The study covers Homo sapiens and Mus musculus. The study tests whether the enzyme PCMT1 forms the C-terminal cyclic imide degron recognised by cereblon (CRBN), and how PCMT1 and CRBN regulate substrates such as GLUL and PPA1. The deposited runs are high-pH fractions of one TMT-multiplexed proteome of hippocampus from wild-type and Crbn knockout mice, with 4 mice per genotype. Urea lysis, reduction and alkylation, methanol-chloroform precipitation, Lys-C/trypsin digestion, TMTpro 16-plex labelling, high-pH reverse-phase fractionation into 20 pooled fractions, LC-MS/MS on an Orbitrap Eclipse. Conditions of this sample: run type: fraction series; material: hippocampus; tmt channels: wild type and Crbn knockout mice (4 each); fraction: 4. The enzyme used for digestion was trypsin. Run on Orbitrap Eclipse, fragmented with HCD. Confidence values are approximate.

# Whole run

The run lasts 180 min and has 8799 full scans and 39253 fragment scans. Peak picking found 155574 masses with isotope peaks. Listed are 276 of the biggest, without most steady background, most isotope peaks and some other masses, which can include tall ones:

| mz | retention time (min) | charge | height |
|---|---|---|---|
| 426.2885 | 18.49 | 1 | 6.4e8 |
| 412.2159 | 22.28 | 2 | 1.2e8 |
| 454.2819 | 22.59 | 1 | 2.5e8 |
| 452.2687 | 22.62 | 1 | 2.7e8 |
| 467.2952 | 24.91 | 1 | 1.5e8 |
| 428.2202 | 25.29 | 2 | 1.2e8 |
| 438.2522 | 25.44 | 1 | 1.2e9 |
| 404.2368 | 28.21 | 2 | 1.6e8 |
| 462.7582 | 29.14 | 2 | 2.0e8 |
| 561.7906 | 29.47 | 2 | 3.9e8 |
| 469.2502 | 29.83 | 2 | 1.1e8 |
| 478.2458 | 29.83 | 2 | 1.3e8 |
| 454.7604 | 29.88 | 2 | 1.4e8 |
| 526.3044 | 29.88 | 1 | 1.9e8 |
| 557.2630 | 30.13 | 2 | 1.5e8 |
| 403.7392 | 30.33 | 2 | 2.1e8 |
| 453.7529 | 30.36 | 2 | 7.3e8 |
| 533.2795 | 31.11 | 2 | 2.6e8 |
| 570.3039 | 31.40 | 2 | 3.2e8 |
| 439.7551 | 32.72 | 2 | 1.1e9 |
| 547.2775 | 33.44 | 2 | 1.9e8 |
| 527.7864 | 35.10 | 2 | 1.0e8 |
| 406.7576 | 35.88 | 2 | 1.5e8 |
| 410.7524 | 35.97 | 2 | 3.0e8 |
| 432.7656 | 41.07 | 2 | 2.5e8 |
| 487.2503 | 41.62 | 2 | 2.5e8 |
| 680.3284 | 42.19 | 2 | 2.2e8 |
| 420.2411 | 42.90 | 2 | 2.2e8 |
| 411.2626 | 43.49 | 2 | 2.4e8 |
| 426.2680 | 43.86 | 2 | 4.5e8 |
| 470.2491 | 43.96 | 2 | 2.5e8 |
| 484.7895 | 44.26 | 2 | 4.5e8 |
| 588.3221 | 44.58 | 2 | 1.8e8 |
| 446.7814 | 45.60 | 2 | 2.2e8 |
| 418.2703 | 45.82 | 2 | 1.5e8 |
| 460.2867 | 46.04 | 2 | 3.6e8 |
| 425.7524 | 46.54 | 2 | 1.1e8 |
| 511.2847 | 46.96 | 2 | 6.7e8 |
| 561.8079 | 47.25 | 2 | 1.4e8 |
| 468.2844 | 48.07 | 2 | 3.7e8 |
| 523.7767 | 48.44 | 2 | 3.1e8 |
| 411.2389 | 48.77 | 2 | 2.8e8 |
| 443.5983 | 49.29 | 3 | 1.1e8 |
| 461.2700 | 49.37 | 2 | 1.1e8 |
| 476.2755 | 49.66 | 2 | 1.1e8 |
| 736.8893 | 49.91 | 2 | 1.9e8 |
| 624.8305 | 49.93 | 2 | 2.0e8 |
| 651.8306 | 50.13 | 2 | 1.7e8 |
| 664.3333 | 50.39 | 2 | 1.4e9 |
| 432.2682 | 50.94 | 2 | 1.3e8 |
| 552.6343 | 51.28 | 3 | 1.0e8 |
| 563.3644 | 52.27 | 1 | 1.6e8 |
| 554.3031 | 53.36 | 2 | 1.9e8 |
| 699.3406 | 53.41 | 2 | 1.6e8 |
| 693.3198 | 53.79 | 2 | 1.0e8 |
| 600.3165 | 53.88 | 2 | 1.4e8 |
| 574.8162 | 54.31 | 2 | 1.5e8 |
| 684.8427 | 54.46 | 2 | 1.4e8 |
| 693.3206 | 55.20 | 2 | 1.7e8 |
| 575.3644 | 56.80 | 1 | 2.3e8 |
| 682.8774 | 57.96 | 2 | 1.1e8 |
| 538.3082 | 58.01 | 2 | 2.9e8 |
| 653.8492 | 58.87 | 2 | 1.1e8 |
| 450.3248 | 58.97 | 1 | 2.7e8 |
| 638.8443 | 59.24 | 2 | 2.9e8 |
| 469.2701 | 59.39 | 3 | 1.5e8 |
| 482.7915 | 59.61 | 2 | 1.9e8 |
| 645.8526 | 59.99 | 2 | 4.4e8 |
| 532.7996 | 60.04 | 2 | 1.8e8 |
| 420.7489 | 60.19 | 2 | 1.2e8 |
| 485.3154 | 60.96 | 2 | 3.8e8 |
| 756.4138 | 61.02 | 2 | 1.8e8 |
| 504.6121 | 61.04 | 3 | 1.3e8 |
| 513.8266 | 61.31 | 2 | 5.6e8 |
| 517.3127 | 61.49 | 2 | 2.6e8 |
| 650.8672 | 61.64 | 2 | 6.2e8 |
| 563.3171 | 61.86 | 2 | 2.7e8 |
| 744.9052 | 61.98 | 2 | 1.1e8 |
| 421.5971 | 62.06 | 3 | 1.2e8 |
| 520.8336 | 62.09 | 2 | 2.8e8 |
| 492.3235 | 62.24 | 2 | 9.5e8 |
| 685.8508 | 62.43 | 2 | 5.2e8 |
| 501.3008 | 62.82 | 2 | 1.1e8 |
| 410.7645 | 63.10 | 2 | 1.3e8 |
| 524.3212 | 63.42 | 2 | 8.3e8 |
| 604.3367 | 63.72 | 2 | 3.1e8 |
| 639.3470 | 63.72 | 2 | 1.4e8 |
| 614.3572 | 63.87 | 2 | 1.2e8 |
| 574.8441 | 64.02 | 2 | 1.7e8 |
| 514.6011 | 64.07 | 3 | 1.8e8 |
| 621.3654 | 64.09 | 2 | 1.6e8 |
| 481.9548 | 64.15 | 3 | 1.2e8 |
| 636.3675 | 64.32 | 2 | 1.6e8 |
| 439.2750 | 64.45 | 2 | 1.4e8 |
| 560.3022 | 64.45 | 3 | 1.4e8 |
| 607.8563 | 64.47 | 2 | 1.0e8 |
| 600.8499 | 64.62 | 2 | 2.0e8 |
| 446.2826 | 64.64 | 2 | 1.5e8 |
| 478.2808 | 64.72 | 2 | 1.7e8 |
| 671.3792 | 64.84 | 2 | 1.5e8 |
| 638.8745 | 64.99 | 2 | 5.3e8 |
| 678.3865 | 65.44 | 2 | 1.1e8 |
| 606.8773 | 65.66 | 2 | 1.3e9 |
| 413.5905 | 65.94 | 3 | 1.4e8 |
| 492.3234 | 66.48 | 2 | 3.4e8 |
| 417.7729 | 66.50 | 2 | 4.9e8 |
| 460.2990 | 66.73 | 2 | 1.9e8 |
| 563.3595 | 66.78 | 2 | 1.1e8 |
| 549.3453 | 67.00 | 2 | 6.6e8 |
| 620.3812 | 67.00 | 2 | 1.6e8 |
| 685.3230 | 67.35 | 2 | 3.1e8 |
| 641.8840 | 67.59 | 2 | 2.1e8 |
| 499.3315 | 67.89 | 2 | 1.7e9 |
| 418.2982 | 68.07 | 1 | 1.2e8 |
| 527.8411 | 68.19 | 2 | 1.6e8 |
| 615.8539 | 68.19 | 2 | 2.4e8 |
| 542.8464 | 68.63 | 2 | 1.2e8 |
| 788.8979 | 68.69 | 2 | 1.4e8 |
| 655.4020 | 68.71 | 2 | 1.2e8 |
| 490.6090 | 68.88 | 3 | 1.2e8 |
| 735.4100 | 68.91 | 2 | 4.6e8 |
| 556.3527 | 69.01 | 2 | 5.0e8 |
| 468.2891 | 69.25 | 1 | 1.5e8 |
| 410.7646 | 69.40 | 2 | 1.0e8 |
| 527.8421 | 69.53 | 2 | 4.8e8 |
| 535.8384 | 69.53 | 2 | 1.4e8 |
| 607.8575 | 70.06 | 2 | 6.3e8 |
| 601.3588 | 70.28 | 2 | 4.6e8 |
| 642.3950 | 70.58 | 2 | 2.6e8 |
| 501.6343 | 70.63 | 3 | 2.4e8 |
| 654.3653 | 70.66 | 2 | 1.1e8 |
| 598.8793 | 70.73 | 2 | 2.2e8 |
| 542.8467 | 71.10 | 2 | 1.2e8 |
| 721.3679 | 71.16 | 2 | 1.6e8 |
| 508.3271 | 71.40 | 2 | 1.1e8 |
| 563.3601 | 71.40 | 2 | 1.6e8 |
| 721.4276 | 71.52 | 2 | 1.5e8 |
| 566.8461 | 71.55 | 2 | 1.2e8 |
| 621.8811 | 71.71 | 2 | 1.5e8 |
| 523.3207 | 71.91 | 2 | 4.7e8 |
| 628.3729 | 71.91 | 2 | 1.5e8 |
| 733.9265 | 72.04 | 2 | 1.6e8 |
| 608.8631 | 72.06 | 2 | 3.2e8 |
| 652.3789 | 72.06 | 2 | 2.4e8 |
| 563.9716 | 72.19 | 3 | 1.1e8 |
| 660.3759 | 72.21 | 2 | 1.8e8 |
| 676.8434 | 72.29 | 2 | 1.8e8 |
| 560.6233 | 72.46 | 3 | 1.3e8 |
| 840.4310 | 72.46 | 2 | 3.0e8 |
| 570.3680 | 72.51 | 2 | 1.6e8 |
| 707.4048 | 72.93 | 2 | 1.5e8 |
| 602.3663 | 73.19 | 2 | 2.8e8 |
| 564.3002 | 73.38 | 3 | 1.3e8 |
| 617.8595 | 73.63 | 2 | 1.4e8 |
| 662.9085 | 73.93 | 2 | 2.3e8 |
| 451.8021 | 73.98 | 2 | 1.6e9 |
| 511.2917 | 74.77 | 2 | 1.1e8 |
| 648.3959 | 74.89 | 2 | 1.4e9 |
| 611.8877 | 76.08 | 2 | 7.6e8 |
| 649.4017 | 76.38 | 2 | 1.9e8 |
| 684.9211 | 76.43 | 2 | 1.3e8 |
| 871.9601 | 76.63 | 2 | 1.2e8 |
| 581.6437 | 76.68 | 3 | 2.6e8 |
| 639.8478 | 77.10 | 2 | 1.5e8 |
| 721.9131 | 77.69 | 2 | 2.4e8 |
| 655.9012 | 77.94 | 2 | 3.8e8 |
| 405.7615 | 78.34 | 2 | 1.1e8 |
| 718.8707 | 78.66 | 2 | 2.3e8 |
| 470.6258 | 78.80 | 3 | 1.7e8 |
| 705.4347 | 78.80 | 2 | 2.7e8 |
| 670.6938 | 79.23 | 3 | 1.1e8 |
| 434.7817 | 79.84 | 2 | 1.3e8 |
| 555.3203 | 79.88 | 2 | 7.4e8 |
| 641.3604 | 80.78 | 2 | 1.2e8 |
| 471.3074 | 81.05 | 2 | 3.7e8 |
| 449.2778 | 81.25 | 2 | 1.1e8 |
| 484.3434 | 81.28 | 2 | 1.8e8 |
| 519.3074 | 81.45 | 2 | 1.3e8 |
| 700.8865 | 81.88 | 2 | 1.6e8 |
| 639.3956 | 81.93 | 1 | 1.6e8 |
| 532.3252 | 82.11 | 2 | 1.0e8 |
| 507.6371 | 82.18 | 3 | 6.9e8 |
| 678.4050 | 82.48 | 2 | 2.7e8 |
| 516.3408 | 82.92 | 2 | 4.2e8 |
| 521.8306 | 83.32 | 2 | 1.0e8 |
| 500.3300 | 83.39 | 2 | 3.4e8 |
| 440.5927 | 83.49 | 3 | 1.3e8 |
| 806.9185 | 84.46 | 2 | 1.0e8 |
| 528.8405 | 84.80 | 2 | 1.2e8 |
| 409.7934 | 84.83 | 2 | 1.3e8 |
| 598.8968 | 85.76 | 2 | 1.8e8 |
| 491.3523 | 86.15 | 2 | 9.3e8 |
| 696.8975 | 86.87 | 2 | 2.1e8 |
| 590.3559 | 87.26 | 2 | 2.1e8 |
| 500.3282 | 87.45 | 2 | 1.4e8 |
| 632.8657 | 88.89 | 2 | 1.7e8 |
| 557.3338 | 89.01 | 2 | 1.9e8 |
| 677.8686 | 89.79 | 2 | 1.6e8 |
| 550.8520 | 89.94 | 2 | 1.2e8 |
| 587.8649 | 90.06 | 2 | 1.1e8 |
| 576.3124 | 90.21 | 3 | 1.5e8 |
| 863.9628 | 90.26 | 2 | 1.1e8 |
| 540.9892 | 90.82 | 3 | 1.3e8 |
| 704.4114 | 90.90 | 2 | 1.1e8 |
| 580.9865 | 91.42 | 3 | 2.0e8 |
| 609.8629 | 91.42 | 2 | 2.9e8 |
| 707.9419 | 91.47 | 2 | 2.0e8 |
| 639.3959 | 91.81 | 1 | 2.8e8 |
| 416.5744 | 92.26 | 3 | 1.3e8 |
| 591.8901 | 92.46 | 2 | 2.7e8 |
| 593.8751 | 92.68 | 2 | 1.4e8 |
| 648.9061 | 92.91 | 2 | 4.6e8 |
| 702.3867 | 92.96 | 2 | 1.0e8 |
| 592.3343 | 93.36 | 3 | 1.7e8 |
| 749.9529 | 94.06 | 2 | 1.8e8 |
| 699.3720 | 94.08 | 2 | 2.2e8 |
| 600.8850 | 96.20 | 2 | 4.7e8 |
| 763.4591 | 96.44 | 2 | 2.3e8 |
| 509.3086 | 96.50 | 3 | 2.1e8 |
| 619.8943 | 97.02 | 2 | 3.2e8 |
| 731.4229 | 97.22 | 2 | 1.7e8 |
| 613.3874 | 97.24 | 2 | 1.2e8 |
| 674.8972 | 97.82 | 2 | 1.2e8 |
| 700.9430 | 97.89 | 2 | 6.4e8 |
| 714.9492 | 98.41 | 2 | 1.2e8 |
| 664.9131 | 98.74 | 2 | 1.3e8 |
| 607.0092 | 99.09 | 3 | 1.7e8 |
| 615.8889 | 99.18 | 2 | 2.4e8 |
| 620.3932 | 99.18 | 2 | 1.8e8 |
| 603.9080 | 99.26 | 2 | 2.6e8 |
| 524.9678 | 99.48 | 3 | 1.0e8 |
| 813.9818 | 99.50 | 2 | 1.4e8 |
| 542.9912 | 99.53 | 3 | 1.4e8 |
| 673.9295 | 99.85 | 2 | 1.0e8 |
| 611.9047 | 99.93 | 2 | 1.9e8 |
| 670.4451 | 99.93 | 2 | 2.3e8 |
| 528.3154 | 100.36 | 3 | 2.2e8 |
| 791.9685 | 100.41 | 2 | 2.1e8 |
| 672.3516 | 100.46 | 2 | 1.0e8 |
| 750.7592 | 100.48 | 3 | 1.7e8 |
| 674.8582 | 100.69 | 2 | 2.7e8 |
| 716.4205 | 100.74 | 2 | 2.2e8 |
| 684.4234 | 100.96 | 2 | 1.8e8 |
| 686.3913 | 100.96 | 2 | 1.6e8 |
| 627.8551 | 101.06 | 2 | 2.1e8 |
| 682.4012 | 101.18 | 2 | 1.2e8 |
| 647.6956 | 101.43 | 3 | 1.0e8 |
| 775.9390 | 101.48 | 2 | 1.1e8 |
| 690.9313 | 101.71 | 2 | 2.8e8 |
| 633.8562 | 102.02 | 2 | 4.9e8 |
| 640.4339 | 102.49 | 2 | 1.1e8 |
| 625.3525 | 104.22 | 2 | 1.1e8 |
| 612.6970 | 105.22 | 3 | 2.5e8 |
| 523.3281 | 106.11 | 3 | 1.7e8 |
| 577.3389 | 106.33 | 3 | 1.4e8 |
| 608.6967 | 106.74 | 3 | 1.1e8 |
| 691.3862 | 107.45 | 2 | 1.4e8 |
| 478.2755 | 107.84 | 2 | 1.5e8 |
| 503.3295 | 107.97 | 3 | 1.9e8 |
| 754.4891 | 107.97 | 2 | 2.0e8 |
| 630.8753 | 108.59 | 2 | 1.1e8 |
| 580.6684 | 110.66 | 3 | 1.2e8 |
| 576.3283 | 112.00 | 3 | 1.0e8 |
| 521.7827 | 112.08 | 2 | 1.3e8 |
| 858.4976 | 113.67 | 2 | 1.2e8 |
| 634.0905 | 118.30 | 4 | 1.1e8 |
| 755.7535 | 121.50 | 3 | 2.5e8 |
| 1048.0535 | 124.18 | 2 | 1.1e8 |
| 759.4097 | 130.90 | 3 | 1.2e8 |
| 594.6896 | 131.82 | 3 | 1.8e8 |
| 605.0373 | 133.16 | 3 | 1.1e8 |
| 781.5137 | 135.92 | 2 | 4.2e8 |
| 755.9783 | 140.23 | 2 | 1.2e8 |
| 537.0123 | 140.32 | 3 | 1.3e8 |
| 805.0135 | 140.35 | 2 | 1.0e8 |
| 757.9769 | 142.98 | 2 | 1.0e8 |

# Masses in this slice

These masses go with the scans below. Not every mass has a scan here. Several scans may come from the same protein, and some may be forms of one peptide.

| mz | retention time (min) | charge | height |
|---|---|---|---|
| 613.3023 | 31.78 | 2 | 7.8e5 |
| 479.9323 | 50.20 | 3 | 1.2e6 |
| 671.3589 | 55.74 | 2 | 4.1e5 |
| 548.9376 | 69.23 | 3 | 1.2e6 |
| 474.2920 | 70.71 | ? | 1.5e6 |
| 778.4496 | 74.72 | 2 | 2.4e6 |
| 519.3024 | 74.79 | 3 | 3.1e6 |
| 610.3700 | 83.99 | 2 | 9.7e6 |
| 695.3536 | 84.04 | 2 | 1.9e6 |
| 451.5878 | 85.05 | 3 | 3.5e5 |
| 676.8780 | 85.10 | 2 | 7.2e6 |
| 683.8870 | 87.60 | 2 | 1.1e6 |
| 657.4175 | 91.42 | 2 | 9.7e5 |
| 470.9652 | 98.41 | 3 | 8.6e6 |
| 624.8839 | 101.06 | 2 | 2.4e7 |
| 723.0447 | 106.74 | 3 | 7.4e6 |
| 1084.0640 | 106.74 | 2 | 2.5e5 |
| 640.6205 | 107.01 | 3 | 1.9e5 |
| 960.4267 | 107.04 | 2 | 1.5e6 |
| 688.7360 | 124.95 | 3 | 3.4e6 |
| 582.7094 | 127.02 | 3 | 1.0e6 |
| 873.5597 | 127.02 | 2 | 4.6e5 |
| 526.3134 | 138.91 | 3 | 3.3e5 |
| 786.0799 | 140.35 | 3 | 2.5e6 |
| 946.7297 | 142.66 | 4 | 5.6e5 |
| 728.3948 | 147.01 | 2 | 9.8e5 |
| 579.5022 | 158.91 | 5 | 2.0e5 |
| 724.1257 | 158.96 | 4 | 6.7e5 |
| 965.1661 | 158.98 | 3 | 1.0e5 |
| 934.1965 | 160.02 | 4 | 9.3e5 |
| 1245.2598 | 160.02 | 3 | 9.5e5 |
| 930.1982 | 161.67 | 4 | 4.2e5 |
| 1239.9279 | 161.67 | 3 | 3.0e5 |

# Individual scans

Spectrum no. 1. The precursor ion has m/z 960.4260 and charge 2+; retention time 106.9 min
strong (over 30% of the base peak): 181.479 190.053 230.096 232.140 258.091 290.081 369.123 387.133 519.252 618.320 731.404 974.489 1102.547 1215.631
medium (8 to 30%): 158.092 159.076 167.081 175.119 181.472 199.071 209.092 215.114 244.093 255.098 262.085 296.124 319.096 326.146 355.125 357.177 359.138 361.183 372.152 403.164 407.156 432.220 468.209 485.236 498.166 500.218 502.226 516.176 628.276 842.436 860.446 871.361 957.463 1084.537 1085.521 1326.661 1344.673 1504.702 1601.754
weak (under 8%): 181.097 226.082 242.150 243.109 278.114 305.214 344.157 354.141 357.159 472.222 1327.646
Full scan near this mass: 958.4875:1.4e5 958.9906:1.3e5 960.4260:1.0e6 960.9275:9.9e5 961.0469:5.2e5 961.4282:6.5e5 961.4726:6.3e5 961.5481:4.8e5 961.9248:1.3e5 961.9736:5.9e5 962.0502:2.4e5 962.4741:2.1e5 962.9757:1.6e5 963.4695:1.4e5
Assignment: (+42.01)-M(+15.99)EPC(+57.02)ELQNELVSAEGR (very strong, 99%)
Peaks accounted for:
mz,ion
158.092,y1-NH3
159.076,internal SA
175.119,y1
190.053,b1
215.114,y2-NH3
226.082,internal NE-H2O
230.096,internal PC(+57.02)-CO
232.140,y2
242.150,internal LQ
243.109,internal QN
244.093,internal NE
255.098,b2-CH4SO
258.091,internal PC(+57.02)
262.085,internal C(+57.02)E-CO
290.081,internal C(+57.02)E
319.096,b2
344.157,y3-NH3
354.141,internal QNE-H2O
357.177,internal NEL
361.183,y3
369.123,internal EPC(+57.02)-H2O
372.152,internal QNE
387.133,internal EPC(+57.02)
403.164,internal C(+57.02)EL
432.220,y4
485.236,internal ELQN
500.218,internal PC(+57.02)EL
502.226,y5-NH3
516.176,internal EPC(+57.02)E
519.252,y5
618.320,y6
628.276,internal PC(+57.02)ELQ
731.404,y7
842.436,y8-H2O
860.446,y8
957.463,y9-NH3
974.489,y9
1084.537,y10-H2O
1085.521,y10-NH3
1102.547,y10
1215.631,y11
1326.661,y12-H2O
1327.646,y12-NH3
1344.673,y12
1504.702,y13
1601.754,y14

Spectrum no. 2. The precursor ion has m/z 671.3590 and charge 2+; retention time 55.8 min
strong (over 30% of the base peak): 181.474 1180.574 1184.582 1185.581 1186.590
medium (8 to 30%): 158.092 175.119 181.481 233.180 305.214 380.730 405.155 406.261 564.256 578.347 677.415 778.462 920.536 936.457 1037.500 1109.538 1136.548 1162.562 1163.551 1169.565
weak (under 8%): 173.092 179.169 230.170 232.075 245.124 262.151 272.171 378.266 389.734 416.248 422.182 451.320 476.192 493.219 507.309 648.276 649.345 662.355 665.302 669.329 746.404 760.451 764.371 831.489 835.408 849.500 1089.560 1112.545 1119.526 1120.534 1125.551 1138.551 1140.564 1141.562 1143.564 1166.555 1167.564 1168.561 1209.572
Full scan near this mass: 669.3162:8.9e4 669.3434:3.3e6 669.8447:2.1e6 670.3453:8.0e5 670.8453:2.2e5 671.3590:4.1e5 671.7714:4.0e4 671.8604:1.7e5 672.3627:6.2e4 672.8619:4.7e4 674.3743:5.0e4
Assignment: (+304.21)-TTAVTAAC(+57.02)SR (very strong, 99%)
Peaks accounted for:
mz,ion
158.092,y1-NH3
175.119,y1
245.124,y2-NH3
262.151,y2
305.214,cleaved tag
378.266,a1
405.155,y3-NH3
406.261,b1
422.182,y3
476.192,y4-NH3
493.219,y4
507.309,b2
564.256,y5
578.347,b3
648.276,y6-NH3
662.355,precursor-H2O++
665.302,y6
677.415,b4
760.451,b5-H2O
764.371,y7
778.462,b5
831.489,b6-H2O
835.408,y8
849.500,b6
920.536,b7
936.457,y9

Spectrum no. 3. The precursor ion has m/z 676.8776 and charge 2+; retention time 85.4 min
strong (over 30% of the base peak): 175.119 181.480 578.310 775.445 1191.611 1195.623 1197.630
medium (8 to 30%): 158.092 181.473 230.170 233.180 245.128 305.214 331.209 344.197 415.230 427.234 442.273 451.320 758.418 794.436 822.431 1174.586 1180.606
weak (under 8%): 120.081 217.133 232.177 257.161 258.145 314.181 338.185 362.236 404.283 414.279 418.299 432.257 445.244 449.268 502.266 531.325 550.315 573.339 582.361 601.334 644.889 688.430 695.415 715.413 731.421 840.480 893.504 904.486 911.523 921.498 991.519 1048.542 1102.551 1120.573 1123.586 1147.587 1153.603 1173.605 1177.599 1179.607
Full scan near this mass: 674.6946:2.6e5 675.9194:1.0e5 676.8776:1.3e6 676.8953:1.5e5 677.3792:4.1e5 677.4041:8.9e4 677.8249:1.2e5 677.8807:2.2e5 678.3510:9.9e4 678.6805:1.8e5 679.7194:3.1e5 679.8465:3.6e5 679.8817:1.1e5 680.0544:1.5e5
Assignment: (+304.21)-GSEPFVTGVR (very strong, 99%)
Peaks accounted for:
mz,ion
120.081,immonium F
158.092,y1-NH3
175.119,y1
257.161,y2-NH3
258.145,internal VTG
305.214,cleaved tag
314.181,y3-NH3
331.209,y3
344.197,internal PFV
362.236,b1
415.230,y4-NH3
432.257,y4
445.244,internal PFVT
449.268,b2
502.266,internal PFVTG
531.325,y5
550.315,a3
578.310,b3
601.334,internal PFVTGV
758.418,y7-NH3
775.445,y7
794.436,a5
822.431,b5
893.504,a6
904.486,y8
921.498,b6
991.519,y9

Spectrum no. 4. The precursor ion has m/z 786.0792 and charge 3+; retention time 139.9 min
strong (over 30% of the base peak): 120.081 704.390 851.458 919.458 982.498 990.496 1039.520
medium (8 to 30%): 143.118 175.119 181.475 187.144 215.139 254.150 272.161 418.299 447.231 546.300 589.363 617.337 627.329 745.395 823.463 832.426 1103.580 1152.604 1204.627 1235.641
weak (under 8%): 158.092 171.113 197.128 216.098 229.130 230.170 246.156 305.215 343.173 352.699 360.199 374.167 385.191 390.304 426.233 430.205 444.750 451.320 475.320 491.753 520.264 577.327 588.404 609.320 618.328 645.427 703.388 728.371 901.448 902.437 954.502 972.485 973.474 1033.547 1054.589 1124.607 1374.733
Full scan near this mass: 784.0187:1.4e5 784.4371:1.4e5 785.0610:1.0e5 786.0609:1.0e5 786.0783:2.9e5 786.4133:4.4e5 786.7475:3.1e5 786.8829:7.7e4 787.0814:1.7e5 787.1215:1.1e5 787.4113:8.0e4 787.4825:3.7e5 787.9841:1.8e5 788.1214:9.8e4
Assignment: (+304.21)-LGNDFMGITLASSQAVSNAR (very strong, 99%)
Peaks accounted for:
mz,ion
120.081,immonium F
143.118,internal GI-CO
158.092,y1-NH3
171.113,internal GI
175.119,y1
187.144,internal IT-CO
197.128,internal IT-H2O
215.139,internal IT
216.098,internal SQ
229.130,y2-NH3
246.156,y2
254.150,internal GIT-H2O
272.161,internal GIT
305.215,cleaved tag
343.173,y3-NH3
360.199,y3
374.167,internal ASSQ
390.304,a1
418.299,b1
430.205,y4-NH3
447.231,y4
475.320,b2
546.300,y5
589.363,b3
617.337,y6
704.390,b4
728.371,y7-NH3
745.395,y7
823.463,a5
832.426,y8
851.458,b5
901.448,y9-H2O
902.437,y9-NH3
919.458,y9
954.502,a6
972.485,y10-H2O
973.474,y10-NH3
982.498,b6
990.496,y10
1039.520,b7
1103.580,y11
1124.607,a8
1152.604,b8
1204.627,y12
1235.641,b9-H2O
1374.733,y14

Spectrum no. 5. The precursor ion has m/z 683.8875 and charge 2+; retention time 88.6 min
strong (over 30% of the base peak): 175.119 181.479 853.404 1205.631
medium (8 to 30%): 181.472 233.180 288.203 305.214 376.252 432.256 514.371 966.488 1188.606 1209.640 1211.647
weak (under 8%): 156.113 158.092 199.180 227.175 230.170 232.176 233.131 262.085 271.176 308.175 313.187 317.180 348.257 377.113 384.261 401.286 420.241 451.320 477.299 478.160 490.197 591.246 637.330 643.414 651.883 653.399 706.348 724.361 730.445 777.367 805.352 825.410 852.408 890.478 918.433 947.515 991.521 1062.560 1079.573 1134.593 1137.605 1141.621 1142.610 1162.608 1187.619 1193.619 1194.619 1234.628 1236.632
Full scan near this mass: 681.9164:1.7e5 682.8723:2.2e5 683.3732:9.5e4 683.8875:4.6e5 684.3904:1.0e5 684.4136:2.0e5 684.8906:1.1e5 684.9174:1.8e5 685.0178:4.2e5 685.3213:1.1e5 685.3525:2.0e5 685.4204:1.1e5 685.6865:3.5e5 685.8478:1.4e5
Assignment: (+304.21)-ATC(+57.02)SEIILR (very strong, 99%)
Peaks accounted for:
mz,ion
158.092,y1-NH3
175.119,y1
271.176,y2-NH3
288.203,y2
305.214,cleaved tag
348.257,a1
376.252,b1
377.113,internal C(+57.02)SE
384.261,y3-NH3
401.286,y3
477.299,b2
478.160,internal TC(+57.02)SE
490.197,internal C(+57.02)SEI
514.371,y4
637.330,b3
643.414,y5
706.348,b4-H2O
724.361,b4
730.445,y6
825.410,a5
853.404,b5
890.478,y7
966.488,b6
991.521,y8
1079.573,b7

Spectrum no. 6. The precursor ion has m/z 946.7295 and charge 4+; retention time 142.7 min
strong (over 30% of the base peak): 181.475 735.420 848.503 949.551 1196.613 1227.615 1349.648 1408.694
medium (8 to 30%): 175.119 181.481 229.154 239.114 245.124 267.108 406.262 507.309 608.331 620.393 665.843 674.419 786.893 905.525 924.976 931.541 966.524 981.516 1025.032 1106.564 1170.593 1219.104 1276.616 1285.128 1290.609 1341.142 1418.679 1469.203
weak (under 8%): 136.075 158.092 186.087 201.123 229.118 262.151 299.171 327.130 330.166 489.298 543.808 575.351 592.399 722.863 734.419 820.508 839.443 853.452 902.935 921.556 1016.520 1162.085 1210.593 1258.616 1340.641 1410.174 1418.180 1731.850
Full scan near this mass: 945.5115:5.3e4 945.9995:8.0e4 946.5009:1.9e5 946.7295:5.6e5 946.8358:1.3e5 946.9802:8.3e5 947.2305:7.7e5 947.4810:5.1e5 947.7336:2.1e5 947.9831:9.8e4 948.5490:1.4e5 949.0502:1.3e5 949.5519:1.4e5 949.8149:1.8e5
Assignment: (+304.21)-TTIDLTHEDNQYSIGNLRPDTEYEVSLISR (very strong, 99%)
Peaks accounted for:
mz,ion
136.075,immonium Y
158.092,y1-NH3
175.119,y1
201.123,internal SI
229.118,internal ID
239.114,internal TH
245.124,y2-NH3
262.151,y2
267.108,internal HE
330.166,internal TID
406.262,b1
489.298,b2-H2O
507.309,b2
543.808,b7++
575.351,y5
592.399,a3
608.331,b8++
620.393,b3
665.843,b9++
674.419,y6
722.863,b10++
735.420,b4
786.893,b11++
820.508,a5
839.443,y14++
848.503,b5
902.935,b13-H2O++
921.556,a6
924.976,y16++
931.541,b6-H2O
949.551,b6
966.524,y8
981.516,y17++
1016.520,y18-NH3++
1025.032,y18++
1106.564,y19++
1162.085,y20-NH3++
1170.593,y20++
1196.613,y10
1219.104,y21-NH3++
1227.615,y21++
1276.616,y22-NH3++
1285.128,y22++
1340.641,y23-H2O++
1341.142,y23-NH3++
1349.648,y23++
1408.694,y12
1418.180,y24++
1418.679,y24++ iso1

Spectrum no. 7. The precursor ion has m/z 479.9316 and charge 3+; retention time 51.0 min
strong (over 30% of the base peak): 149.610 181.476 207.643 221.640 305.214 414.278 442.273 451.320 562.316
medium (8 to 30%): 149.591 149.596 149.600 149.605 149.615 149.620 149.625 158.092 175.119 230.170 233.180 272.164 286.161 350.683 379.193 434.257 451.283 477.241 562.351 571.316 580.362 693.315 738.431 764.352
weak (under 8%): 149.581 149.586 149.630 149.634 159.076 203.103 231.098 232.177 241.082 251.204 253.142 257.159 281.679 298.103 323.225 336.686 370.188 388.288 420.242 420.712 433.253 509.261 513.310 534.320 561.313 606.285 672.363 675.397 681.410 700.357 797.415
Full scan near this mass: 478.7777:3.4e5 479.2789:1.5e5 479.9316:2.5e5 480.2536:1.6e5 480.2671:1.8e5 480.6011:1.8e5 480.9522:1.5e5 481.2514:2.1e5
Assignment: (+304.21)-HEEGTEK(+304.21) (very strong, 99%)
Peaks accounted for:
mz,ion
221.640,b1++
281.679,y2-H2O++
286.161,b2++
305.214,cleaved tag
350.683,b3++
370.188,b4-H2O++
379.193,b4++
414.278,a1
420.712,b5-H2O++
442.273,b1
451.320,y1
562.351,y2-H2O
571.316,b2
580.362,y2
672.363,a3
681.410,y3
700.357,b3
738.431,y4

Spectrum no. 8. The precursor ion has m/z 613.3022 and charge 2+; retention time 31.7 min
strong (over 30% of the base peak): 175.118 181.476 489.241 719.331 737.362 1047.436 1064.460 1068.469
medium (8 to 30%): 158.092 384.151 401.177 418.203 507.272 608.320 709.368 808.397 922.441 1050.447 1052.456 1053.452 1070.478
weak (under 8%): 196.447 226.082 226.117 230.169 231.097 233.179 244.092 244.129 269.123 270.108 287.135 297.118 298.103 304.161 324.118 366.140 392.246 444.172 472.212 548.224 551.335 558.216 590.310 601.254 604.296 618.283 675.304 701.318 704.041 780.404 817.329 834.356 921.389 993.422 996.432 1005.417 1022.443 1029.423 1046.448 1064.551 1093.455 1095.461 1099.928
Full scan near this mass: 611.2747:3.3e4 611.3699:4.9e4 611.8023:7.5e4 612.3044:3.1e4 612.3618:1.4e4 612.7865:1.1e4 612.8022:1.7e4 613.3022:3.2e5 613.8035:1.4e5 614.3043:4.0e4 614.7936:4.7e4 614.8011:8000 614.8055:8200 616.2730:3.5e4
Assignment: (+304.21)-SDTEANER (very strong, 99%)
Peaks accounted for:
mz,ion
158.092,y1-NH3
175.118,y1
226.082,internal NE-H2O
231.097,internal TE
244.092,internal NE
287.135,y2-NH3
304.161,y2
392.246,b1
401.177,y3-NH3
418.203,y3
444.172,internal EANE
472.212,y4-NH3
489.241,y4
507.272,b2
590.310,b3-H2O
601.254,y5-NH3
604.296,precursor-H2O++
608.320,b3
618.283,y5
701.318,y6-H2O
709.368,a4
719.331,y6
737.362,b4
780.404,a5
808.397,b5
817.329,y7-NH3
834.356,y7
922.441,b6

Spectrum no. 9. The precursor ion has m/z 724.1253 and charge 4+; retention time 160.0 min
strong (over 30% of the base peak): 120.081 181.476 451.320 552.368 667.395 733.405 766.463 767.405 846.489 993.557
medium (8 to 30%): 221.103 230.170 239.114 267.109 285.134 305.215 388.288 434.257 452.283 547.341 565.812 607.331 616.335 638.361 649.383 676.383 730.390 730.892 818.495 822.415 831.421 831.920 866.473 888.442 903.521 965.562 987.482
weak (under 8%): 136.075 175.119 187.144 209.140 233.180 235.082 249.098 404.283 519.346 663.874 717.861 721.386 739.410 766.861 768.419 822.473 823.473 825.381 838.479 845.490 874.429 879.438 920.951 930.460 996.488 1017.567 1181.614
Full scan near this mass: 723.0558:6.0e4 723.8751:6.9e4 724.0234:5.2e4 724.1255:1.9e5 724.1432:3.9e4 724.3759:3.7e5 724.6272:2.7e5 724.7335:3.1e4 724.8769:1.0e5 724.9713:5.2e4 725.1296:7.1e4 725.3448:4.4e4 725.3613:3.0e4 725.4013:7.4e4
Assignment: (+304.21)-ELEGLFHTIDSDNTNHVDTK(+304.21) (very strong, 99%)
Peaks accounted for:
mz,ion
120.081,immonium F
221.103,internal HT-H2O
239.114,internal HT
285.134,internal FH
305.215,cleaved tag
434.257,b1
451.320,y1
519.346,a2
547.341,b2
552.368,y2
565.812,b7++
607.331,b8-H2O++
616.335,b8++
649.383,y3-H2O
663.874,b9-H2O++
667.395,y3
676.383,b3
717.861,y10++
721.386,b10-H2O++
730.390,b10++
730.892,b10++ iso1
733.405,b4
766.463,y4
766.861,y11-NH3++
818.495,a5
822.415,b12-H2O++
831.421,b12++
831.920,y12++
846.489,b5
879.438,b13-H2O++
888.442,b13++
903.521,y5
930.460,b14-NH3++
965.562,a6
987.482,b15-NH3++
993.557,b6
1017.567,y6

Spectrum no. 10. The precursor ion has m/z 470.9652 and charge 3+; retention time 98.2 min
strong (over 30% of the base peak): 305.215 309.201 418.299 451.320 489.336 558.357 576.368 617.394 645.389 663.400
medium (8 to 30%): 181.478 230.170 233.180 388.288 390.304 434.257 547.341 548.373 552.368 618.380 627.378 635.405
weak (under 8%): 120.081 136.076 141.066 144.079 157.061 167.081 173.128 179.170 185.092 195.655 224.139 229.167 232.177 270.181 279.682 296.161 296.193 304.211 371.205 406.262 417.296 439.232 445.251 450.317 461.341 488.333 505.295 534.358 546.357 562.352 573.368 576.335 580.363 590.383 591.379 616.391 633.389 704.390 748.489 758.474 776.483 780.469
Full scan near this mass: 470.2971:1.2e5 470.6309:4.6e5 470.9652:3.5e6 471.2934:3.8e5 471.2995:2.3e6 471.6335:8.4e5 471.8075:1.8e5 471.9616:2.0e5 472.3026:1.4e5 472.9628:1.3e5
Assignment: (+304.21)-LAQIETK(+304.21) (weak, 55%)
Peaks accounted for:
mz,ion
305.215,cleaved tag
390.304,a1
418.299,b1
451.320,y1
461.341,a2
489.336,b2
534.358,y2-H2O
552.368,y2
617.394,b3
663.400,y3-H2O
776.483,y4-H2O

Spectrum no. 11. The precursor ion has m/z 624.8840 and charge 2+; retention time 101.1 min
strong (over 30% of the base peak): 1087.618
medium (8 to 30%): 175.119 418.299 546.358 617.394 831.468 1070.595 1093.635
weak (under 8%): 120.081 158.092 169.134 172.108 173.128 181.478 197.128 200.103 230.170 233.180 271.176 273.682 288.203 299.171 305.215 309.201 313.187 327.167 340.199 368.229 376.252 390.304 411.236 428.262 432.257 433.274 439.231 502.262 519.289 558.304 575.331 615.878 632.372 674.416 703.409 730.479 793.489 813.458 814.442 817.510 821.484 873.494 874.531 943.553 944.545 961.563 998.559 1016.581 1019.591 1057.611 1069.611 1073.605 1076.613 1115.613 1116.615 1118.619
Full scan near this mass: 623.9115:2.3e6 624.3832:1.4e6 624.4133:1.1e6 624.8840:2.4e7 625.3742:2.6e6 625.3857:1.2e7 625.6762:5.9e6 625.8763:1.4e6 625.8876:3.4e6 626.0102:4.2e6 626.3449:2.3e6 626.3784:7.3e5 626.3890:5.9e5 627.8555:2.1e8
Assignment: (+304.21)-IQALSGSLR (very strong, 99%)
Peaks accounted for:
mz,ion
158.092,y1-NH3
175.119,y1
271.176,y2-NH3
288.203,y2
305.215,cleaved tag
313.187,internal QAL
390.304,a1
418.299,b1
432.257,y4
502.262,y5-NH3
519.289,y5
546.358,b2
615.878,precursor-H2O++
617.394,b3
632.372,y6
703.409,y7
730.479,b4
813.458,y8-H2O
814.442,y8-NH3
817.510,b5
831.468,y8
874.531,b6
943.553,b7-H2O
944.545,b7-NH3
961.563,b7

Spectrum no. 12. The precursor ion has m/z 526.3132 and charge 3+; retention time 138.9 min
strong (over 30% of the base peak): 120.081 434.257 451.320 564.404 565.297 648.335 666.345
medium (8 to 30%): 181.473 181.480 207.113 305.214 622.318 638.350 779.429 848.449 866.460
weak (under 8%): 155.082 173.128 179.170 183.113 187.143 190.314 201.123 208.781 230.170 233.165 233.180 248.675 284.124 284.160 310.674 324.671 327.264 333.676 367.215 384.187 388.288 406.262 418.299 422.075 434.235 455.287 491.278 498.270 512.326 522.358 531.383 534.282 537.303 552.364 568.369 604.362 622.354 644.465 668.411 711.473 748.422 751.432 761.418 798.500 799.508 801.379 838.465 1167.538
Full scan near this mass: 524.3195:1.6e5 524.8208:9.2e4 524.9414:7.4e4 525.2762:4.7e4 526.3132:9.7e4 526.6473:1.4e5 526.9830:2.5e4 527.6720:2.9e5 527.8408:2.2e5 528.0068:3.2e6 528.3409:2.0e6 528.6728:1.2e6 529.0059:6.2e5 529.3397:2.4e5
Assignment: (+304.21)-EMTLSFLK(+304.21) (very strong, 99%)
Peaks accounted for:
mz,ion
120.081,immonium F
173.128,internal LS-CO
183.113,internal LS-H2O
201.123,internal LS
305.214,cleaved tag
406.262,a1
434.257,b1
451.320,y1
537.303,a2
564.404,y2
565.297,b2
638.350,a3
648.335,b3-H2O
666.345,b3
711.473,y3
751.432,a4
761.418,b4-H2O
779.429,b4
798.500,y4
799.508,y4 iso1
838.465,a5
848.449,b5-H2O
866.460,b5

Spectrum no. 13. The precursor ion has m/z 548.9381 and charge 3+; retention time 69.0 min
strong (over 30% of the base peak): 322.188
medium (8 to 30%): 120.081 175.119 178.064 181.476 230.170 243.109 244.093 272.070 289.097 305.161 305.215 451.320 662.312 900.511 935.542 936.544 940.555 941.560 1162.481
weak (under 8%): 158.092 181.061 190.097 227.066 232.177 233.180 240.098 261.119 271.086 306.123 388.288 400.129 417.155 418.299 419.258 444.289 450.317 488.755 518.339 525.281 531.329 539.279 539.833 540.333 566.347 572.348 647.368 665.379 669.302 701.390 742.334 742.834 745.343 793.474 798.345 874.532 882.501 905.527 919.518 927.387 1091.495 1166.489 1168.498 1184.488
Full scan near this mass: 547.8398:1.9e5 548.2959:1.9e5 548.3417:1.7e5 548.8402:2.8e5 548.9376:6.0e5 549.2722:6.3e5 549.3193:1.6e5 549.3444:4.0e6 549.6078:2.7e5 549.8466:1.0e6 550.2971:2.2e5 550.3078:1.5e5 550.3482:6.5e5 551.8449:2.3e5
Assignment: (+304.21)-RQEEETMDFR (very strong, 99%)
Peaks accounted for:
mz,ion
120.081,immonium F
158.092,y1-NH3
175.119,y1
305.161,y2-NH3
305.215,cleaved tag
322.188,y2
488.755,b5++
539.279,b6++
572.348,b2-NH3
662.312,b8++
669.302,y5
701.390,b3-NH3
798.345,y6
927.387,y7
1166.489,y9-H2O
1184.488,y9

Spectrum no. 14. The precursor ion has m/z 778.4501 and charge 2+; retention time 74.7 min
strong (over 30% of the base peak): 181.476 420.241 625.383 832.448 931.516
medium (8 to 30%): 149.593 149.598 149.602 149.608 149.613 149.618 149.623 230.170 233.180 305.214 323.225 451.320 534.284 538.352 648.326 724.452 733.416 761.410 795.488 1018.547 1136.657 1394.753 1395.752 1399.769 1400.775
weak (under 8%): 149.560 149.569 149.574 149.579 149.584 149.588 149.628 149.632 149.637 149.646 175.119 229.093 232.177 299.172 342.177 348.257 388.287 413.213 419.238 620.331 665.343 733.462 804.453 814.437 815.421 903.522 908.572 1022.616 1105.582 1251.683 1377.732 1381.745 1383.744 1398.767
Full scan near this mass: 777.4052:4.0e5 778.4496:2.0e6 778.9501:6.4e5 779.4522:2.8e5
Assignment: (+304.21)-N(+0.98)NNLAVSSK(+304.21) (very strong, 99%)
Peaks accounted for:
mz,ion
229.093,internal NN
299.172,internal NLA
305.214,cleaved tag
342.177,internal NNL
413.213,internal NNLA
420.241,b1
451.320,y1
534.284,b2
538.352,y2
620.331,a3
625.383,y3
648.326,b3
724.452,y4
733.416,a4
761.410,b4
795.488,y5
804.453,a5
814.437,b5-H2O
815.421,b5-NH3
832.448,b5
903.522,a6
908.572,y6
931.516,b6
1018.547,b7
1022.616,y7
1105.582,b8
1136.657,y8

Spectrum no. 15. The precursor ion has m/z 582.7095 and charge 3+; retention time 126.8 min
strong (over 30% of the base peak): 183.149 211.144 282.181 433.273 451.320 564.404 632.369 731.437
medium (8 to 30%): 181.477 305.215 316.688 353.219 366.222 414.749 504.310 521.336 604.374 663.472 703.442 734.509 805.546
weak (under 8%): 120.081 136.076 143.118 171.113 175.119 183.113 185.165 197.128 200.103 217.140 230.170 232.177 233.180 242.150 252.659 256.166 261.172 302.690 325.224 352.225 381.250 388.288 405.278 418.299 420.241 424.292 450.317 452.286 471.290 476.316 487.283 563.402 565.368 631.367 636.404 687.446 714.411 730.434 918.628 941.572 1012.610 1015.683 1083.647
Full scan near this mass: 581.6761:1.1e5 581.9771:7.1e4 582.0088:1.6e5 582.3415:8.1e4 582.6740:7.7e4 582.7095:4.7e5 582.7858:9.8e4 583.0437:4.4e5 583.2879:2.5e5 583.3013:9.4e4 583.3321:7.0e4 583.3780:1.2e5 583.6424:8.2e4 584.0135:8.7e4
Assignment: (+304.21)-QAQVPLAAVIK(+304.21) (very strong, 99%)
Peaks accounted for:
mz,ion
143.118,internal AV-CO
171.113,internal AV
183.149,internal PL-CO
197.128,internal VP
200.103,internal AQ
211.144,internal PL
242.150,internal AAV
256.166,internal LAA
282.181,internal PLA
305.215,cleaved tag
353.219,internal PLAA
381.250,internal VPLA
405.278,a1
433.273,b1
451.320,y1
452.286,internal PLAAV
476.316,a2
487.283,b2-NH3
504.310,b2
564.404,y2
565.368,internal PLAAVI
604.374,a3
632.369,b3
663.472,y3
703.442,a4
714.411,b4-NH3
731.437,b4
734.509,y4
805.546,y5
918.628,y6
941.572,b6
1012.610,b7
1015.683,y7
1083.647,b8

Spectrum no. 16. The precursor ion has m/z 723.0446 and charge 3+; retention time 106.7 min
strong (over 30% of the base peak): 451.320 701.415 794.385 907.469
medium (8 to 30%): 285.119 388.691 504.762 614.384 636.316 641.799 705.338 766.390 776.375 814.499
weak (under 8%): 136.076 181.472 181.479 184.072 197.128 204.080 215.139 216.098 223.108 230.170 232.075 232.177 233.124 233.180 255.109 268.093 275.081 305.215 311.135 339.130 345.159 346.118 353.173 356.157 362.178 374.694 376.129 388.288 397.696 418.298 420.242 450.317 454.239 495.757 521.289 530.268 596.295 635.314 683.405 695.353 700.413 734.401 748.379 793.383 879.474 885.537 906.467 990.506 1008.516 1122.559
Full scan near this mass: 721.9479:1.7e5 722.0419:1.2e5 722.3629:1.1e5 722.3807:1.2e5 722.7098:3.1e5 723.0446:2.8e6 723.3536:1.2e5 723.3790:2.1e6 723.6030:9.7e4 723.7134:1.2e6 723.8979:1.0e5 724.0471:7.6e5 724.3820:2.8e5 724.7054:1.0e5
Assignment: (+304.21)-DTDSAITNC(+57.02)ALSYK(+304.21) (very strong, 99%)
Peaks accounted for:
mz,ion
136.076,immonium Y
197.128,internal IT-H2O
204.080,internal C(+57.02)A-CO
215.139,internal IT
216.098,internal TN
232.075,internal C(+57.02)A
275.081,internal NC(+57.02)
305.215,cleaved tag
345.159,internal C(+57.02)AL
346.118,internal NC(+57.02)A
376.129,internal TNC(+57.02)
420.242,b1
451.320,y1
521.289,b2
614.384,y2
636.316,b3
683.405,y3-H2O
701.415,y3
705.338,b4-H2O
766.390,a5
776.375,b5-H2O
794.385,b5
814.499,y4
879.474,a6
885.537,y5
907.469,b6
990.506,b7-H2O
1008.516,b7
1122.559,b8

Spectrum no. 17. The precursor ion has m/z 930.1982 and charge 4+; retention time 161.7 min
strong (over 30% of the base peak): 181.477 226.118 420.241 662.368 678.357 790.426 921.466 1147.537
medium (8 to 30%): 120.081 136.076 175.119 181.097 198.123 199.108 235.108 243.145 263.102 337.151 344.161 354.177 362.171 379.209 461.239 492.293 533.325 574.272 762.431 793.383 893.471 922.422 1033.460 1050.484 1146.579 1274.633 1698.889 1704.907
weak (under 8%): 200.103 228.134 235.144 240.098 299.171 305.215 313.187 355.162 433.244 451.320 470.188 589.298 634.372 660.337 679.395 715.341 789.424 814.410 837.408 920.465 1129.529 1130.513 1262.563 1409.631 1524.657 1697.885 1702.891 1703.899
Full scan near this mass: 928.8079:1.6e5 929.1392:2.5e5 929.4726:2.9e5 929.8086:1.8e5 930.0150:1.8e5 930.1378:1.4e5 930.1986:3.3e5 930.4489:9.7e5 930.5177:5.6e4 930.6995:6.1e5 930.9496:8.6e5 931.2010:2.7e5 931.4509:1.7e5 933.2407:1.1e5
Assignment: (+304.21)-DIEQMPQQPTYVQALFDFDPQEDGELGFR (very strong, 99%)
Peaks accounted for:
mz,ion
120.081,immonium F
136.076,immonium Y
175.119,y1
181.097,internal PT-H2O
198.123,internal PQ-CO
199.108,internal PT
200.103,internal QA
226.118,internal PQ
228.134,internal VQ
235.108,internal FD-CO
263.102,internal FD
299.171,internal VQA
305.215,cleaved tag
313.187,internal QAL
337.151,internal PQE-H2O
344.161,internal PTY-H2O
354.177,internal PQQ
355.162,internal PQE
362.171,internal PTY
379.209,y3
420.241,b1
461.239,internal PTYV
470.188,internal DPQE
492.293,y4
533.325,b2
574.272,y10++
589.298,internal PTYVQ
634.372,a3
660.337,internal PTYVQA
662.368,b3
678.357,y6
715.341,internal PQQPTY
762.431,a4
790.426,b4
793.383,y7
893.471,a5
921.466,b5
922.422,y8
1033.460,y9-NH3
1050.484,y9
1129.529,y10-H2O
1130.513,y10-NH3
1146.579,b7
1147.537,y10
1262.563,y11
1274.633,b8
1409.631,y12
1524.657,y13

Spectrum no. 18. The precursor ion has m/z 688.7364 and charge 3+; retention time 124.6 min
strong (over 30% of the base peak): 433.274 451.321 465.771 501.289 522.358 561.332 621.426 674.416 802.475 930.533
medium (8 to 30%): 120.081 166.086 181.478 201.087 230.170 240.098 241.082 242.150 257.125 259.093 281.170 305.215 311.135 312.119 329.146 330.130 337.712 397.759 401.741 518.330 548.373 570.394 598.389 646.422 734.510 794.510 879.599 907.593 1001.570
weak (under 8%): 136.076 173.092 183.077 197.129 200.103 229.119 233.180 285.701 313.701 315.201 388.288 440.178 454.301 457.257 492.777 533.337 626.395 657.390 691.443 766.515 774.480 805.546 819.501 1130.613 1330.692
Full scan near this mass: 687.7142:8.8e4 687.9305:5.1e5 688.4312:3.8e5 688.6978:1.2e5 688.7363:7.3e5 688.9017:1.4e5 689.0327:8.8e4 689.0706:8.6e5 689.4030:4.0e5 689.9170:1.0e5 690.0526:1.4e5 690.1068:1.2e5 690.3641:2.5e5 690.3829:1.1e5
Assignment: (+304.21)-QQLQQAEEALVAK(+304.21) (very strong, 99%)
Peaks accounted for:
mz,ion
173.092,internal AE-CO
183.077,internal AE-H2O
200.103,internal QA
201.087,internal AE
241.082,internal EE-H2O
242.150,internal QL
257.125,internal QQ
259.093,internal EE
305.215,cleaved tag
311.135,internal QAE-H2O
312.119,internal AEE-H2O
329.146,internal QAE
330.130,internal AEE
433.274,b1
451.321,y1
522.358,y2
533.337,a2
561.332,b2
621.426,y3
646.422,a3
657.390,b3-NH3
674.416,b3
734.510,y4
774.480,a4
802.475,b4
805.546,y5
930.533,b5
1001.570,b6
1130.613,b7
1330.692,b9

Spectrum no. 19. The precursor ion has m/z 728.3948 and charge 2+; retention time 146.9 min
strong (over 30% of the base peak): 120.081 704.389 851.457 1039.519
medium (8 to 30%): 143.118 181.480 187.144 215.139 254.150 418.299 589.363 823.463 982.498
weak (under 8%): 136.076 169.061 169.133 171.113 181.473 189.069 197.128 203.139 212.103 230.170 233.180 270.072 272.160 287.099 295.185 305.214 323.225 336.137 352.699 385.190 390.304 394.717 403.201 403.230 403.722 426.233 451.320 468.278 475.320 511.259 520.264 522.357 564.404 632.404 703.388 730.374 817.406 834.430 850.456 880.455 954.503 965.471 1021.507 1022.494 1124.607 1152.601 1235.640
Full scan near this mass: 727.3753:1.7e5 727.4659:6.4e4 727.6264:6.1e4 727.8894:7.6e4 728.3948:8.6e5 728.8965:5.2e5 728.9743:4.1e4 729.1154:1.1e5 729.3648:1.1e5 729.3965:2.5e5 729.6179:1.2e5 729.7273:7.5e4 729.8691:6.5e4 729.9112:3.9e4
Relative to scan 4, this peptide measures about 900.44 Da lighter. The peaks in common include scan 4's b1, b2, b3, b4, b5, b6, b7 and b8. Shifted by that mass: scan 4's y11 to 203.139 (y2 here).
Assignment: (+304.21)-LGNDFMGITLA (very strong, 99%)
Peaks accounted for:
mz,ion
120.081,immonium F
143.118,internal GI-CO
171.113,internal GI
187.144,internal IT-CO
189.069,internal MG
197.128,internal IT-H2O
203.139,y2
215.139,internal IT
254.150,internal GIT-H2O
272.160,internal GIT
287.099,internal GND
305.214,cleaved tag
336.137,internal FMG
390.304,a1
403.201,internal MGIT
418.299,b1
475.320,b2
589.363,b3
704.389,b4
823.463,a5
834.430,b5-NH3
851.457,b5
954.503,a6
965.471,b6-NH3
982.498,b6
1021.507,b7-H2O
1022.494,b7-NH3
1039.519,b7
1124.607,a8
1152.601,b8
1235.640,b9-H2O

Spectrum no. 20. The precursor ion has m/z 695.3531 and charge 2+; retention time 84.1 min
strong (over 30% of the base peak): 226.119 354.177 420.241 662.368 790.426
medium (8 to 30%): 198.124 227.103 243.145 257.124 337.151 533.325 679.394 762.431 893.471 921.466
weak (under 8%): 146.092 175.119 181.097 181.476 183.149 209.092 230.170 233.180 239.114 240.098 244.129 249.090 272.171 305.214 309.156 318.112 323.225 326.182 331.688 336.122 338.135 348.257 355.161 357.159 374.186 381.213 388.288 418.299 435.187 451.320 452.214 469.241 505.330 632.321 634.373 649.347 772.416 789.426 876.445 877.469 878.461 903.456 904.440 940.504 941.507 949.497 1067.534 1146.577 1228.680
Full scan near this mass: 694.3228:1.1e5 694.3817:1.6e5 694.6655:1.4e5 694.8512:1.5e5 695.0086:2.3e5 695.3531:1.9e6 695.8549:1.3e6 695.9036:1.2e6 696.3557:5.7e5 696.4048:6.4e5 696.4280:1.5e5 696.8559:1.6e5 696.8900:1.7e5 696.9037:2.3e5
Against scan 17, the neutral mass is about 2328.07 Da lighter. The peaks in common include scan 17's b1, b2, b3, b4, b5 and b7.
Assignment: (+304.21)-DIEQMPQQP (very strong, 99%)
Peaks accounted for:
mz,ion
226.119,y2-H2O
227.103,y2-NH3
244.129,y2
257.124,internal QQ
305.214,cleaved tag
354.177,y3-H2O
355.161,y3-NH3
357.159,internal QMP
420.241,b1
452.214,y4-NH3
469.241,y4
505.330,a2
533.325,b2
634.373,a3
662.368,b3
762.431,a4
772.416,b4-H2O
790.426,b4
893.471,a5
903.456,b5-H2O
904.440,b5-NH3
921.466,b5
1146.577,b7

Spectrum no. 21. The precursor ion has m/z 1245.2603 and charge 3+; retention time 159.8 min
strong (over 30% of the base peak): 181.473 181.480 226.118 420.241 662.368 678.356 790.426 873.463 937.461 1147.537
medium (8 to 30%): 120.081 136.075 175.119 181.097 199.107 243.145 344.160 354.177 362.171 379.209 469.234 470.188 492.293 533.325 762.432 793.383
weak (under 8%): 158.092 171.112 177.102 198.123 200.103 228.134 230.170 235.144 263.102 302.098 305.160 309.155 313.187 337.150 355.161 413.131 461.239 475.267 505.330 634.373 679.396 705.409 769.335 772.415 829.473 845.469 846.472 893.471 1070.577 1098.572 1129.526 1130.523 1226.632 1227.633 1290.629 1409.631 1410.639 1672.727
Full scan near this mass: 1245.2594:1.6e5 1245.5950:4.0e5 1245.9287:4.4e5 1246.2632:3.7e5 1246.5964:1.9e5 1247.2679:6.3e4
Relative to scan 17, this peptide measures about 16.00 Da heavier. Recurring here: that scan's b4, y1, y3, y4, y6, y7, y10 and y12. Moved by the same mass: scan 17's b5 to 937.461, b8 to 1290.629.
Assignment: (+304.21)-DIEQM(+15.99)PQQPTYVQALFDFDPQEDGELGFR (strong, 90%)
Peaks accounted for:
mz,ion
120.081,immonium F
136.075,immonium Y
158.092,y1-NH3
171.112,internal LG
175.119,y1
181.097,internal PT-H2O
198.123,internal PQ-CO
199.107,internal PT
200.103,internal QA
226.118,internal PQ
228.134,internal VQ
263.102,internal FD
302.098,internal EDG
305.160,y2-NH3
313.187,internal QAL
337.150,internal PQE-H2O
344.160,internal PTY-H2O
354.177,internal PQQ
355.161,internal PQE
362.171,internal PTY
379.209,y3
420.241,b1
461.239,internal PTYV
470.188,internal DPQE
475.267,y4-NH3
492.293,y4
505.330,a2
533.325,b2
634.373,a3
662.368,b3
678.356,y6
762.432,a4
772.415,b4-H2O
790.426,b4
793.383,y7
873.463,b5-CH4SO
937.461,b5
1098.572,b7-CH4SO
1129.526,y10-H2O
1130.523,y10-H2O iso1
1147.537,y10
1226.632,b8-CH4SO
1227.633,b8-CH4SO iso1
1290.629,b8
1409.631,y12
1410.639,y12 iso1

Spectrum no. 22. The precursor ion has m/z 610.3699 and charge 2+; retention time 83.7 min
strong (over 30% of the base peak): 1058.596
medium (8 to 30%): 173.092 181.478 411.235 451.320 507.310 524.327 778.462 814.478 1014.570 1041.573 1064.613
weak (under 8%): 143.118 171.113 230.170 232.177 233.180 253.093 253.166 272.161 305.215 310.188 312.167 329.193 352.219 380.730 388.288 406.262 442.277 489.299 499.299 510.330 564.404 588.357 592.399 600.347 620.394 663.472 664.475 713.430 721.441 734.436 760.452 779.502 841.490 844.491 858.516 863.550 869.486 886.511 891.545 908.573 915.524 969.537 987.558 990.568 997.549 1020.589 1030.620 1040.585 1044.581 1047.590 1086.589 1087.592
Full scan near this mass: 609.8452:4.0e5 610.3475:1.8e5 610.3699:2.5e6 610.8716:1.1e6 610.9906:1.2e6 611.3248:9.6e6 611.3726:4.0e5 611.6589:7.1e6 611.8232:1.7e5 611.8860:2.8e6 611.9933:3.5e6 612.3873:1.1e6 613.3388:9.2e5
Assignment: (+304.21)-TTLTGLRPG (very strong, 99%)
Peaks accounted for:
mz,ion
173.092,y2
272.161,internal LTG
305.215,cleaved tag
312.167,y3-NH3
329.193,y3
406.262,b1
442.277,y4
489.299,b2-H2O
499.299,y5
507.310,b2
524.327,b7++
592.399,a3
600.347,y6
620.394,b3
713.430,y7
721.441,b4
760.452,b5-H2O
778.462,b5
814.478,y8
863.550,a6
891.545,b6
1030.620,b7-NH3

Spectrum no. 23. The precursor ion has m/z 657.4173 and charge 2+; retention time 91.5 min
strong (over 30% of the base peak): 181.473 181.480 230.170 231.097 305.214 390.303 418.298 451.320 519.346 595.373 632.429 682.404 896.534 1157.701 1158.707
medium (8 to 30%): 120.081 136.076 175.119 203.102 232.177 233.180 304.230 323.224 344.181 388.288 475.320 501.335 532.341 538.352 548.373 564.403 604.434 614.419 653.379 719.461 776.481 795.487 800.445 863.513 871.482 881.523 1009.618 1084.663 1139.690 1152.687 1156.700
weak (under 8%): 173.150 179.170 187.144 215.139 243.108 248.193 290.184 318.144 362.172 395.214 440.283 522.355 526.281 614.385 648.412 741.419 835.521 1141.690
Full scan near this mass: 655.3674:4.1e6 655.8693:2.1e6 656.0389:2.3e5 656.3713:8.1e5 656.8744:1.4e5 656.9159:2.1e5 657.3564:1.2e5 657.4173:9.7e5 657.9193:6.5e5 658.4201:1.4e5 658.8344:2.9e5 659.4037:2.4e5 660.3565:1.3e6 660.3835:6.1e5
Assignment: (+304.21)-LTISGSK(+304.21) (very strong, 99%)
Peaks accounted for:
mz,ion
187.144,internal TI-CO
215.139,internal TI
305.214,cleaved tag
390.303,a1
418.298,b1
451.320,y1
501.335,b2-H2O
519.346,b2
538.352,y2
595.373,y3
604.434,a3
614.419,b3-H2O
632.429,b3
648.412,precursor-H2O++
682.404,y4
719.461,b4
776.481,b5
795.487,y5
835.521,a6
863.513,b6
896.534,y6

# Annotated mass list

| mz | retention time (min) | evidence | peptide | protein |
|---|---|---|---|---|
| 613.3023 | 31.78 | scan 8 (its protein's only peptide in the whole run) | (+304.21)-SDTEANER | Peli2 (rests on one peptide) |
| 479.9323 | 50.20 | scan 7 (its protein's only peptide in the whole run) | (+304.21)-HEEGTEK(+304.21) | Evi2a (rests on one peptide) |
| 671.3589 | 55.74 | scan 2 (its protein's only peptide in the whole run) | (+304.21)-TTAVTAAC(+57.02)SR | Pex6 (rests on one peptide) |
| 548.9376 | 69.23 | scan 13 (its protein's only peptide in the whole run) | (+304.21)-RQEEETMDFR | Akt1 (rests on one peptide) |
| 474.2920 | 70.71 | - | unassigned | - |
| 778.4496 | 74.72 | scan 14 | (+304.21)-N(+0.98)NNLAVSSK(+304.21) | Atp6v1c1 |
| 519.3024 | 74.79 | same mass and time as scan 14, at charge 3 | (+304.21)-N(+0.98)NNLAVSSK(+304.21) | Atp6v1c1 |
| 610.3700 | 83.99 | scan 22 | (+304.21)-TTLTGLRPG | Tnc |
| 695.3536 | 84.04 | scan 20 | (+304.21)-DIEQMPQQP | Grb2 |
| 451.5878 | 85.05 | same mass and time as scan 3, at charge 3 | (+304.21)-GSEPFVTGVR | Sec24c |
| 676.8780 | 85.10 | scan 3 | (+304.21)-GSEPFVTGVR | Sec24c |
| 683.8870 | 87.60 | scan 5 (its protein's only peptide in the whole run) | (+304.21)-ATC(+57.02)SEIILR | Pigx (rests on one peptide) |
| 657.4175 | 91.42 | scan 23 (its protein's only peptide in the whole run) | (+304.21)-LTISGSK(+304.21) | Grm7 (rests on one peptide) |
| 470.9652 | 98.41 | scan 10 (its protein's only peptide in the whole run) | (+304.21)-LAQIETK(+304.21) (uncertain) | Uncharacterized protein C19orf44 homolog (Q922C1), if the peptide is right (rests on one peptide) |
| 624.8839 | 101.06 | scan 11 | (+304.21)-IQALSGSLR | Tnc |
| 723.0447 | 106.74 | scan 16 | (+304.21)-DTDSAITNC(+57.02)ALSYK(+304.21) | Tnc |
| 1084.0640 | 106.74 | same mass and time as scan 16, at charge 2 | (+304.21)-DTDSAITNC(+57.02)ALSYK(+304.21) | Tnc |
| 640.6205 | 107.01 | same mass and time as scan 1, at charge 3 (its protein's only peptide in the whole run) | (+42.01)-M(+15.99)EPC(+57.02)ELQNELVSAEGR | Rabif (rests on one peptide) |
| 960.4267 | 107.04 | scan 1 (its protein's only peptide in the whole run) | (+42.01)-M(+15.99)EPC(+57.02)ELQNELVSAEGR | Rabif (rests on one peptide) |
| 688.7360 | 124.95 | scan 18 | (+304.21)-QQLQQAEEALVAK(+304.21) | Ikbkg |
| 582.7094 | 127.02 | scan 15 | (+304.21)-QAQVPLAAVIK(+304.21) | Sec24c |
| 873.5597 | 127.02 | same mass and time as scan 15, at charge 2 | (+304.21)-QAQVPLAAVIK(+304.21) | Sec24c |
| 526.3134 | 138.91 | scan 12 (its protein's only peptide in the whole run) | (+304.21)-EMTLSFLK(+304.21) | Dipk1b (rests on one peptide) |
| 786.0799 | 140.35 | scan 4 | (+304.21)-LGNDFMGITLASSQAVSNAR | Glod4 |
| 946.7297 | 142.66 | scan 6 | (+304.21)-TTIDLTHEDNQYSIGNLRPDTEYEVSLISR | Tnc |
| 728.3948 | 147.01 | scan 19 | (+304.21)-LGNDFMGITLA | Glod4 |
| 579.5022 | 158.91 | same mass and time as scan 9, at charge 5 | (+304.21)-ELEGLFHTIDSDNTNHVDTK(+304.21) | Necab2 |
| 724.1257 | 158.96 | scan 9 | (+304.21)-ELEGLFHTIDSDNTNHVDTK(+304.21) | Necab2 |
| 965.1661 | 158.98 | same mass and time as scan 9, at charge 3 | (+304.21)-ELEGLFHTIDSDNTNHVDTK(+304.21) | Necab2 |
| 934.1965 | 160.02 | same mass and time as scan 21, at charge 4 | (+304.21)-DIEQM(+15.99)PQQPTYVQALFDFDPQEDGELGFR | Grb2 |
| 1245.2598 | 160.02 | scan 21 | (+304.21)-DIEQM(+15.99)PQQPTYVQALFDFDPQEDGELGFR | Grb2 |
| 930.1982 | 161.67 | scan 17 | (+304.21)-DIEQMPQQPTYVQALFDFDPQEDGELGFR | Grb2 |
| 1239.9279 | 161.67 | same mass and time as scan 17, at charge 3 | (+304.21)-DIEQMPQQPTYVQALFDFDPQEDGELGFR | Grb2 |

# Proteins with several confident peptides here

- Scans 3 and 15: 2 peptides of SEC24 homolog C, COPII coat complex component (Sec24c, G3X972). These scans cover residues 343-352 and 392-402 of its 1096 residues.
- Scans 4 and 19: 2 peptides of Glyoxalase domain-containing protein 4 (Glod4, Q9CPV4). These scans cover residues 82-101 of its 298 residues.
- Scans 6, 11, 16 and 22: 4 peptides of Tenascin (Tnc, Q80YX1). These scans cover residues 847-876, 950-958, 1864-1872 and 2037-2050 of its 2110 residues.
- Scans 17, 20 and 21: 2 peptides of Growth factor receptor-bound protein 2 (Grb2, Q60631). These scans cover residues 150-178 of its 217 residues.